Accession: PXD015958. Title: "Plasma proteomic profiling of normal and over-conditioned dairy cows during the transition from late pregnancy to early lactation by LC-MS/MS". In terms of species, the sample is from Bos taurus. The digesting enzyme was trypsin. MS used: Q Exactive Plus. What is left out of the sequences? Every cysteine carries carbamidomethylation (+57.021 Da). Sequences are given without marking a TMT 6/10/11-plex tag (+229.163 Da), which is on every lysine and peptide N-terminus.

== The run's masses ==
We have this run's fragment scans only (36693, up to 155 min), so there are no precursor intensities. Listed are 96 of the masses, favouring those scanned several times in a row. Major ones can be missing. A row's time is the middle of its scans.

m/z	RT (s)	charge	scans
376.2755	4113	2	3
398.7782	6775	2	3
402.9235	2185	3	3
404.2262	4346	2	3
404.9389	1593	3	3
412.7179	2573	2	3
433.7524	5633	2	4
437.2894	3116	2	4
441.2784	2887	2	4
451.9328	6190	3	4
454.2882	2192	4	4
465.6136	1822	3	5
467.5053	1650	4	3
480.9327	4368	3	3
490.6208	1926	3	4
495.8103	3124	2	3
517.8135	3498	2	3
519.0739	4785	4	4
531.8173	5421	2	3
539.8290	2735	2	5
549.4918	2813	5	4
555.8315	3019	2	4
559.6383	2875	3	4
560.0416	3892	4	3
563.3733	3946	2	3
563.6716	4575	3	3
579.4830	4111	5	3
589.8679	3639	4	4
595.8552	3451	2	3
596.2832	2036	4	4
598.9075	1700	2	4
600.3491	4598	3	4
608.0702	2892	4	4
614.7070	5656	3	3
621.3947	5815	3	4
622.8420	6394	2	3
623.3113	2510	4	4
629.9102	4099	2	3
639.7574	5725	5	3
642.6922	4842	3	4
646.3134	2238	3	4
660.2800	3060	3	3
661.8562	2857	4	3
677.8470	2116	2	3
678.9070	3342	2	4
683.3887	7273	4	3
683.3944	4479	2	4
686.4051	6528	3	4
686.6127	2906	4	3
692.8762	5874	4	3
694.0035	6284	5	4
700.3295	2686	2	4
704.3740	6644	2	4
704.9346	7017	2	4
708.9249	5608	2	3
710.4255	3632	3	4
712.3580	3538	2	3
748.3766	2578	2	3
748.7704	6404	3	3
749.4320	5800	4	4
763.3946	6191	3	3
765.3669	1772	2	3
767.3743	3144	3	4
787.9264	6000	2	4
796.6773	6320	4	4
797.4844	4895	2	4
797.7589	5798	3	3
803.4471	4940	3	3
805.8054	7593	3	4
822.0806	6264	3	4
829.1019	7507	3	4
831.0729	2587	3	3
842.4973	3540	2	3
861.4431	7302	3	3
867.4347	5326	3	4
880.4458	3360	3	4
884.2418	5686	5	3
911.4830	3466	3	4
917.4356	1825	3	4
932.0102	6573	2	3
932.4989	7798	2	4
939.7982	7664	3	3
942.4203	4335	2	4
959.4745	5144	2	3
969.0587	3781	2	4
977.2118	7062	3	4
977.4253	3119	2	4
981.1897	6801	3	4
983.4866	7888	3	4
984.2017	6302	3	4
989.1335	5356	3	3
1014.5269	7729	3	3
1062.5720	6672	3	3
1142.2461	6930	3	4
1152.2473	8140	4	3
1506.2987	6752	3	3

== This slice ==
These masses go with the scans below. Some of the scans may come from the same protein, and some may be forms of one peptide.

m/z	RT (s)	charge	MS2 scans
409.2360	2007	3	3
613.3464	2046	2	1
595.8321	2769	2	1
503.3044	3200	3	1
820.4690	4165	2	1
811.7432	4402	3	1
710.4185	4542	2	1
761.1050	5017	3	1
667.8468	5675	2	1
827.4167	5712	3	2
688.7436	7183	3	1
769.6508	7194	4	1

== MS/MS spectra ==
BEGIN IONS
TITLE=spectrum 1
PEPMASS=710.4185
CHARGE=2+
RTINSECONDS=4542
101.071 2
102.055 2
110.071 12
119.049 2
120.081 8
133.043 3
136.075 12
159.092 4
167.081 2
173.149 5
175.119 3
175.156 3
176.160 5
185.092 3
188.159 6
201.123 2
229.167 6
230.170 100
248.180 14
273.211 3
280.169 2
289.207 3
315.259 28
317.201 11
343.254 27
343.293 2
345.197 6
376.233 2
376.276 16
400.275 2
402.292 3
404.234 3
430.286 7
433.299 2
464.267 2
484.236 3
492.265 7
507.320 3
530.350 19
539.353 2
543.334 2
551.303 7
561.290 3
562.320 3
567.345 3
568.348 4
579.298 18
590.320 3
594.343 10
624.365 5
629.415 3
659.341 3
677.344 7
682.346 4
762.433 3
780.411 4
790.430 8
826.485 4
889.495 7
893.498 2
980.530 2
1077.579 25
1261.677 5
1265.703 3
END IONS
Ions assigned:
* 376.276 = y(1) +K
* 507.320 = y(2) +M
* 594.343 = y(3) +S
* 780.411 = y(5) +AD
* 893.498 = y(6) +L
* 980.530 = y(7) +S
* 1077.579 = y(8) +P
* 343.254 = b(1) +I
* 826.485 = b(6)
* 315.259 = a(1)
* 484.236 = int. PSLAD
* 230.170 = cleaved tag
Proposed peptide: IPSLADSMK
How sure: very high, 99%
Probable co-eluting peptide: SSWSLVPGK, charge 2, m/z 709.92; its peaks: b(2) 404.234, y(2) 433.299, y(3) 530.350, y(4) 629.415, b(4) 677.344, b(5) 790.430, b(6) 889.495

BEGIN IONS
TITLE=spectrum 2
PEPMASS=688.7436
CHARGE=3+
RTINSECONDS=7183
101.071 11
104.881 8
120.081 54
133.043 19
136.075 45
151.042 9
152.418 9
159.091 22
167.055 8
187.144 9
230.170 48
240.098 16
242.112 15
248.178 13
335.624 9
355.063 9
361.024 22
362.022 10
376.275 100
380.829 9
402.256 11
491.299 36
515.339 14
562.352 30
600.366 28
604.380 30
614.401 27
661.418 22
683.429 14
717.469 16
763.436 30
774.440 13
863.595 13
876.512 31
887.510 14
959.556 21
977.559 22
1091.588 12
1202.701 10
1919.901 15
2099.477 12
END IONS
Ions assigned:
* 376.275 = y(1) +K
* 491.299 = y(2) +D
* 604.380 = y(3) +L
* 717.469 = y(4) +L
* 600.366 = b(3) +LWA
* 763.436 = b(4) +Y
* 876.512 = b(5) +L
* 977.559 = b(6) +T
* 959.556 = b(6)-H2O
* 101.071 = immonium Q
* 136.075 = immonium Y
* 159.091 = immonium W
* 230.170 = cleaved tag
Proposed peptide: LWAYLTIEQLLDK
How sure: very high, 99%

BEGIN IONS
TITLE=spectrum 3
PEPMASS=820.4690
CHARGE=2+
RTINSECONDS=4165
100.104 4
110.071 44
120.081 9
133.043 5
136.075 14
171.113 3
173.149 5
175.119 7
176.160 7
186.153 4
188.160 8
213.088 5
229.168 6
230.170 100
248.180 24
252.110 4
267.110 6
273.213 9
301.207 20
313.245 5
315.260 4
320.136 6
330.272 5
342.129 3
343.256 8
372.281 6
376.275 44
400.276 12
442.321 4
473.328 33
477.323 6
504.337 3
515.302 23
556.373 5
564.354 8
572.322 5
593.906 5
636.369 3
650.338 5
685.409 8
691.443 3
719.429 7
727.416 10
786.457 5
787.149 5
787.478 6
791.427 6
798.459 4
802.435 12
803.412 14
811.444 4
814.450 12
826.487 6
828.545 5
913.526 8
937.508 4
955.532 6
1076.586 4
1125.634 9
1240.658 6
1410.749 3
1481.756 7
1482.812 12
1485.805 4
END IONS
Ions assigned:
* 376.275 = y(1) +K
* 477.323 = y(2) +T
* 564.354 = y(3) +S
* 727.416 = y(4) +Y
* 826.487 = y(5) +V
* 955.532 = y(6) +E
* 1125.634 = y(8) +GI
* 1240.658 = y(9) +D
* 301.207 = b(1) +A
* 400.276 = b(2) +V
* 515.302 = b(3) +D
* 572.322 = b(4) +G
* 685.409 = b(5) +I
* 814.450 = b(6) +E
* 913.526 = b(7) +V
* 1076.586 = b(8) +Y
* 937.508 = y(6)-H2O
* 273.213 = a(1)
* 372.281 = a(2)
* 786.457 = a(6)
* 136.075 = immonium Y
* 230.170 = cleaved tag
Proposed peptide: AVDGIEVYSTK
How sure: very high, 99%

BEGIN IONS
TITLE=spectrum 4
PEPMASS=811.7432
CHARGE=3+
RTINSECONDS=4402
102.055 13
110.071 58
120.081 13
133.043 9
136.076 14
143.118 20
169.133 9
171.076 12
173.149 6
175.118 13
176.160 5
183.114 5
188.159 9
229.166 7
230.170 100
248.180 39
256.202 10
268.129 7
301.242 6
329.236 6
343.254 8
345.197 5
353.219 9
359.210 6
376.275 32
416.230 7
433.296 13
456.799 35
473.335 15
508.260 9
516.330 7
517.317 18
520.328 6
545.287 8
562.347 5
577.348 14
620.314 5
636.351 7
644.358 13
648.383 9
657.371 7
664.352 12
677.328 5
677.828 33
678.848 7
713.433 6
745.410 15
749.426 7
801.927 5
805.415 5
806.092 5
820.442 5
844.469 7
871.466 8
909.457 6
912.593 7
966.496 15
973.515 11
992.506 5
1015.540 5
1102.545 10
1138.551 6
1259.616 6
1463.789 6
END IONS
Ions assigned:
* 376.275 = y(1) +K
* 433.296 = y(2) +G
* 520.328 = y(3) +S
* 577.348 = y(4) +G
* 648.383 = y(5) +A
* 749.426 = y(6) +T
* 909.457 = y(7) +C
* 966.496 = y(8) +G
* 343.254 = b(1) +I
* 644.358 = b(3) +WD
* 745.410 = b(4) +T
* 844.469 = b(5) +V
* 973.515 = b(6) +E
* 1102.545 = b(7) +E
* 620.314 = b(8)^2 +H
* 677.828 = b(9)^2 +D
* 102.055 = immonium E
* 110.071 = immonium H
* 133.043 = immonium C(cam)
* 230.170 = cleaved tag
Proposed peptide: IWDTVEEHDIGCTAGSGK
How sure: very high, 99%

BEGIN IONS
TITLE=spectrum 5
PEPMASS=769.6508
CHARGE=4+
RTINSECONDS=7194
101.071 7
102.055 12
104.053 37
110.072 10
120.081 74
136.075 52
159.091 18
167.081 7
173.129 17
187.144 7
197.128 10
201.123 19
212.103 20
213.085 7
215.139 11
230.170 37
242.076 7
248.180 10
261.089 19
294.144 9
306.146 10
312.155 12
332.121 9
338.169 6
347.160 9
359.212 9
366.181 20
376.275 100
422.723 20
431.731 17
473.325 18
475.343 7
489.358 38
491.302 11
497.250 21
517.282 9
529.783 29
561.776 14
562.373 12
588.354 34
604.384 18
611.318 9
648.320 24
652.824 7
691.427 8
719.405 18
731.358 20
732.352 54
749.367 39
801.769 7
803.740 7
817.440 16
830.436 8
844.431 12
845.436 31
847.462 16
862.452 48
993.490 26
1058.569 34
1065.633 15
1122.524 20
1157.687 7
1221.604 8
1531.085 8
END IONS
Ions assigned:
* 376.275 = y(1) +K
* 489.358 = y(2) +L
* 604.384 = y(3) +D
* 719.405 = y(4) +D
* 847.462 = y(5) +Q
* 1058.569 = y(7) +PN
* 529.783 = y(7)^2
* 611.318 = y(8)^2 +Y
* 517.282 = b(3) +DAT
* 648.320 = b(4) +M
* 749.367 = b(5) +T
* 862.452 = b(6) +I
* 993.490 = b(7) +M
* 1122.524 = b(8) +E
* 830.436 = y(5)-NH3
* 731.358 = b(5)-H2O
* 844.431 = b(6)-H2O
* 173.129 = int. IS-CO
* 187.144 = int. TI-CO
* 197.128 = int. TI-H2O
* 201.123 = int. IS
* 212.103 = int. PN
* 215.139 = int. TI
* 261.089 = int. ME
* 306.146 = int. TGF
* 101.071 = immonium Q
* 102.055 = immonium E
* 104.053 = immonium M
* 120.081 = immonium F
* 136.075 = immonium Y
* 230.170 = cleaved tag
* 845.436 = b(6)-H2O 13C
Proposed peptide: DATMTIMEISLLTGFYPNQDDLK picked at isotope +1
How sure: very high, 99%

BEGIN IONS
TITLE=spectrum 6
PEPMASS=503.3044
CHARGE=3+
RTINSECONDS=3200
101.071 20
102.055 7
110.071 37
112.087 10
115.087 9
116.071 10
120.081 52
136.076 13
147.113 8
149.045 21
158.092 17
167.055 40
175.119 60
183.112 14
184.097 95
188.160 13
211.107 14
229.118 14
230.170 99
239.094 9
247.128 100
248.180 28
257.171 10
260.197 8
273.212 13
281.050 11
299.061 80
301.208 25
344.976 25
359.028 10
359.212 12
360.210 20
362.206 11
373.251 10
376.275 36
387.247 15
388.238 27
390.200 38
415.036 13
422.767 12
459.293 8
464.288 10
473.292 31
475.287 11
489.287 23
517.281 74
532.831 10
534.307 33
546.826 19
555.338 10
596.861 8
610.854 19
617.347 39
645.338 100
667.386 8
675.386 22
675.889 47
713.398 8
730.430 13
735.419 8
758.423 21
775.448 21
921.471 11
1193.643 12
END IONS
Ions assigned:
* 175.119 = y(1) +R
* 735.419 = y(6)
* 921.471 = y(8) +GE
* 387.247 = b(3)^2 +KGE
* 422.767 = b(4)^2 +A
* 473.292 = b(5)^2 +T
* 546.826 = b(6)^2 +F
* 610.854 = b(7)^2 +Q
* 667.386 = b(8)^2 +L
* 158.092 = y(1)-NH3
* 359.212 = y(6)-H2O^2
* 464.288 = b(5)-H2O^2
* 101.071 = immonium Q
* 102.055 = immonium E
* 112.087 = immonium R-NH3
* 120.081 = immonium F
* 230.170 = cleaved tag
Proposed peptide: KGEATFQLR
How sure: very high, 99%

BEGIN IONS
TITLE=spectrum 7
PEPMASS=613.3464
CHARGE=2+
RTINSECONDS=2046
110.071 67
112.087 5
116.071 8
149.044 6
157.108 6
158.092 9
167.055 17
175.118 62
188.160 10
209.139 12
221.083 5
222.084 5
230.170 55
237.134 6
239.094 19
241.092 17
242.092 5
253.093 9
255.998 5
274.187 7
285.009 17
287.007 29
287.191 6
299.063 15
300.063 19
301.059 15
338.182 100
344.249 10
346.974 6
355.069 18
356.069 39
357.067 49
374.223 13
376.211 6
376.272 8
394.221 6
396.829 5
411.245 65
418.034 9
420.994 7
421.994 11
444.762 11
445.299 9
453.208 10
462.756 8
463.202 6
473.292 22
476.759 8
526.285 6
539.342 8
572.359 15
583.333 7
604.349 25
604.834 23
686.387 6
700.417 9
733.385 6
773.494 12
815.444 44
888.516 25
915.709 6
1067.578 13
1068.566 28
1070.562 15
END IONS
Ions assigned:
* 175.118 = y(1) +R
* 274.187 = y(2) +V
* 411.245 = y(3) +H
* 287.191 = b(1) +G
* 374.223 = b(2) +S
* 473.292 = b(3) +V
* 572.359 = b(4) +V
* 700.417 = b(5) +Q
* 815.444 = b(6) +D
* 476.759 = b(7)^2 +H
* 526.285 = b(8)^2 +V
* 157.108 = y(1)-H2O
* 158.092 = y(1)-NH3
* 394.221 = y(3)-NH3
* 445.299 = a(3)
* 604.834 = precursor-NH3^2
* 110.071 = immonium H
* 112.087 = immonium R-NH3
* 230.170 = cleaved tag
Proposed peptide: GSVVQDHVR
How sure: very high, 99%

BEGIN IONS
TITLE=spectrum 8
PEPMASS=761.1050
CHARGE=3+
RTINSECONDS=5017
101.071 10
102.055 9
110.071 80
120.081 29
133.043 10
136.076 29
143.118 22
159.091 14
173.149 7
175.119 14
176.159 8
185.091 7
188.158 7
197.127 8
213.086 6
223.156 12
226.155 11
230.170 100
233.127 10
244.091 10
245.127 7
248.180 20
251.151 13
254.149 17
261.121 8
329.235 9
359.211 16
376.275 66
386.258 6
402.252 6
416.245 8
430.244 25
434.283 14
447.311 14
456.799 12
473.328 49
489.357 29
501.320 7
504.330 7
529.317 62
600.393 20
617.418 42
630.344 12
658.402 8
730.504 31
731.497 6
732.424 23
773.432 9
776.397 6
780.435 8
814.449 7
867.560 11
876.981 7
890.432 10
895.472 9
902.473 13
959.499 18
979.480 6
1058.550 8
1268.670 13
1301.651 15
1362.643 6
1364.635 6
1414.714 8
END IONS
Ions assigned:
* 376.275 = y(1) +K
* 489.357 = y(2) +I
* 617.418 = y(3) +Q
* 730.504 = y(4) +I
* 867.560 = y(5) +H
* 434.283 = y(5)^2
* 876.981 = y(13)^2
* 359.211 = b(1) +E
* 430.244 = b(2) +A
* 529.317 = b(3) +V
* 773.432 = b(5) +PF
* 902.473 = b(6) +E
* 959.499 = b(7) +G
* 1301.651 = b(10) +VQD
* 1414.714 = b(11) +L
* 776.397 = b(12)^2 +H
* 600.393 = y(3)-NH3
* 402.252 = a(2)
* 501.320 = a(3)
* 197.127 = int. VP
* 223.156 = int. LH-CO
* 244.091 = int. QD
* 245.127 = int. PF
* 251.151 = int. LH
* 101.071 = immonium Q
* 102.055 = immonium E
* 110.071 = immonium H
* 120.081 = immonium F
* 230.170 = cleaved tag
Proposed peptide: EAVPFEGVQDLHIQIK
How sure: very high, 99%

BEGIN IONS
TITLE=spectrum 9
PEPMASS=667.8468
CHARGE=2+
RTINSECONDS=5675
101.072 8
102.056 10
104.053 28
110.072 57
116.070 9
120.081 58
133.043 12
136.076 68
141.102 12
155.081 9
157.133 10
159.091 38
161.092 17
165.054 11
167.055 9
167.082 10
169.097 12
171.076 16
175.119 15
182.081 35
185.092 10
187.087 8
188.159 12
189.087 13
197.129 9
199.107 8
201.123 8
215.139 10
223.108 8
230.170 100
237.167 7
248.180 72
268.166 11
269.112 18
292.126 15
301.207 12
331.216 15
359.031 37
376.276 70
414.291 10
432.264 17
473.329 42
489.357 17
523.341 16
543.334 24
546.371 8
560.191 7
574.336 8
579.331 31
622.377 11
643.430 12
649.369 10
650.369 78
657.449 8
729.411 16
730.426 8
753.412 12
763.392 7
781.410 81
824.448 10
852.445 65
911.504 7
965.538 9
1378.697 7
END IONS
Ions assigned:
* 182.081 = y(1) +Y
* 269.112 = y(2) +S
* 331.216 = b(1) +T
* 432.264 = b(2) +T
* 579.331 = b(3) +F
* 650.369 = b(4) +A
* 781.410 = b(5) +M
* 852.445 = b(6) +A
* 965.538 = b(7) +I
* 763.392 = b(5)-H2O
* 622.377 = a(4)
* 753.412 = a(5)
* 824.448 = a(6)
* 104.053 = immonium M
* 120.081 = immonium F
* 136.076 = immonium Y
* 230.170 = cleaved tag
Proposed peptide: TTFAMAITSY
How sure: very high, 99%

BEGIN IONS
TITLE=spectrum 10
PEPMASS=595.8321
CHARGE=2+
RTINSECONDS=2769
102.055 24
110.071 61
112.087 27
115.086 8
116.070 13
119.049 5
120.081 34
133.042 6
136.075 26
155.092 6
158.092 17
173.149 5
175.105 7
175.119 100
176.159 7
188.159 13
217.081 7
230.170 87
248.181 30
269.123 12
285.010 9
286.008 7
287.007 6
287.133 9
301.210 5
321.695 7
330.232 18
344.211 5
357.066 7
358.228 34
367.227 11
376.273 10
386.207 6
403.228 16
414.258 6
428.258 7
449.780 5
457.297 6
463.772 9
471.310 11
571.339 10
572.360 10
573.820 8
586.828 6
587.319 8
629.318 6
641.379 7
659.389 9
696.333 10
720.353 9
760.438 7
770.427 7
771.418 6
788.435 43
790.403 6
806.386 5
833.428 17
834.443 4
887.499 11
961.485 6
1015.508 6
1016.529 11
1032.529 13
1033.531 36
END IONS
Ions assigned:
* 175.119 = y(1) +R
* 403.228 = y(3) +VE
* 720.353 = y(6) +TSE
* 833.428 = y(7) +L
* 358.228 = b(1) +Q
* 471.310 = b(2) +L
* 572.360 = b(3) +T
* 659.389 = b(4) +S
* 788.435 = b(5) +E
* 887.499 = b(6) +V
* 1016.529 = b(7) +E
* 158.092 = y(1)-NH3
* 287.133 = y(2)-NH3
* 386.207 = y(3)-NH3
* 641.379 = b(4)-H2O
* 770.427 = b(5)-H2O
* 771.418 = b(5)-NH3
* 330.232 = a(1)
* 760.438 = a(5)
* 586.828 = precursor-H2O^2
* 587.319 = precursor-NH3^2
* 102.055 = immonium E
* 112.087 = immonium R-NH3
* 230.170 = cleaved tag
Proposed peptide: QLTSEVER
How sure: very high, 99%

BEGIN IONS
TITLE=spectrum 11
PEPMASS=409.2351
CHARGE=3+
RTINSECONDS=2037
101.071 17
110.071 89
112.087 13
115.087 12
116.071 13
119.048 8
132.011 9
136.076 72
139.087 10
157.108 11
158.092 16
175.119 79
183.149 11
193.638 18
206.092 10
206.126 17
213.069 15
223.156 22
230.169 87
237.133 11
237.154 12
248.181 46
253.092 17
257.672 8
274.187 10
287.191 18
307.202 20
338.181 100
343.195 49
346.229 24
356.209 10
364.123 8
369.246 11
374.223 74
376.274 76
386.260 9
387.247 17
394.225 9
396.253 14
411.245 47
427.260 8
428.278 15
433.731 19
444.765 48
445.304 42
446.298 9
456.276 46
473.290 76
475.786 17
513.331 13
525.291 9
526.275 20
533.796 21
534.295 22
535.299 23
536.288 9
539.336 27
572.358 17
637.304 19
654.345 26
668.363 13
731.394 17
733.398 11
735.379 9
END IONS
The same neutral mass as scan 7, in a different charge state and at about the same time. The peaks in common include that scan's b(1), b(2), b(3), b(4), y(1), y(2) and y(3).
Ions assigned:
* 175.119 = y(1) +R
* 274.187 = y(2) +V
* 411.245 = y(3) +H
* 206.126 = y(3)^2
* 526.275 = y(4) +D
* 287.191 = b(1) +G
* 374.223 = b(2) +S
* 473.290 = b(3) +V
* 572.358 = b(4) +V
* 157.108 = y(1)-H2O
* 158.092 = y(1)-NH3
* 637.304 = y(5)-NH3
* 735.379 = y(6)-H2O
* 356.209 = b(2)-H2O
* 346.229 = a(2)
* 101.071 = immonium Q
* 110.071 = immonium H
* 112.087 = immonium R-NH3
* 230.169 = cleaved tag
Proposed peptide: GSVVQDHVR
How sure: very high, 99%

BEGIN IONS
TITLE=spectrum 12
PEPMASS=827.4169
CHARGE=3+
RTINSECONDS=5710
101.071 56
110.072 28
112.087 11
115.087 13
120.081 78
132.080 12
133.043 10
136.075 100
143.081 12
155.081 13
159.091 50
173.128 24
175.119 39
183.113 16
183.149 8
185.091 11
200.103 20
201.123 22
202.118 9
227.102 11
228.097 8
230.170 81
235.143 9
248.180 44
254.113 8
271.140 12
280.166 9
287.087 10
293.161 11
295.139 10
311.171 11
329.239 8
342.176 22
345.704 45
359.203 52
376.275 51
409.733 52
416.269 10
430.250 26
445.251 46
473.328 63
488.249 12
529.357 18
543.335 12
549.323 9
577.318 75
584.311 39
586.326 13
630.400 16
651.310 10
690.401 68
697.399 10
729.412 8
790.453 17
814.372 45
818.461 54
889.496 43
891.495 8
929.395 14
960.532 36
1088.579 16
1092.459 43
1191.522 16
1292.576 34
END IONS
Ions assigned:
* 175.119 = y(1) +R
* 359.203 = y(3) +PS
* 488.249 = y(4) +E
* 651.310 = y(5) +Y
* 814.372 = y(6) +Y
* 929.395 = y(7) +D
* 1092.459 = y(8) +Y
* 1191.522 = y(9) +V
* 1292.576 = y(10) +T
* 430.250 = b(2) +AE
* 577.318 = b(3) +F
* 690.401 = b(4) +L
* 818.461 = b(5) +Q
* 889.496 = b(6) +A
* 960.532 = b(7) +A
* 342.176 = y(3)-NH3
* 549.323 = a(3)
* 115.087 = int. AA-CO
* 143.081 = int. AA
* 173.128 = int. VT-CO
* 183.113 = int. VT-H2O
* 185.091 = int. PS
* 200.103 = int. QA
* 201.123 = int. VT
* 227.102 = int. EP
* 271.140 = int. QAA
* 101.071 = immonium Q
* 112.087 = immonium R-NH3
* 120.081 = immonium F
* 136.075 = immonium Y
* 230.170 = cleaved tag
Proposed peptide: AEFLQAAQVTVYDYYEPSR picked at isotope +1
How sure: very high, 99%

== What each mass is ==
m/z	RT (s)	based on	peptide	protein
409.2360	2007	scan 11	GSVVQDHVR	Complement C3 (E1B805)
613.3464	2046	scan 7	GSVVQDHVR	Complement C3 (E1B805)
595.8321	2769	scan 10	QLTSEVER	Complement C3 (E1B805)
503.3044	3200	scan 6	KGEATFQLR	Complement C3 (E1B805)
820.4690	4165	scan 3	AVDGIEVYSTK	ITIH3
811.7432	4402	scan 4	IWDTVEEHDIGCTAGSGK	Complement C3 (E1B805)
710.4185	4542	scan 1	IPSLADSMK	Complement C3 (E1B805)
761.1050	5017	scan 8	EAVPFEGVQDLHIQIK	Complement C3 (E1B805)
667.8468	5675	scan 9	TTFAMAITSY	Complement C3 (E1B805)
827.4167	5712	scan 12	AEFLQAAQVTVYDYYEPSR picked at isotope +1	Complement C3 (E1B805)
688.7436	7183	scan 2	LWAYLTIEQLLDK	ITIH3
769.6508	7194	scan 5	DATMTIMEISLLTGFYPNQDDLK picked at isotope +1	Complement C3 (E1B805)

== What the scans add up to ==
- Scans 1, 4, 5, 6, 7, 8, 9, 10, 11 and 12: 9 peptides of Complement C3 (LOC528040, E1B805). These scans cover residues 615-632, 918-926, 1159-1167, 1182-1191, 1286-1301, 1379-1387, 1397-1427 and 1468-1486 of its 1662 residues.
- Scans 2 and 3: 2 peptides of Inter-alpha-trypsin inhibitor heavy chain H3 (ITIH3, P56652). These scans cover residues 39-49 and 557-569 of its 891 residues.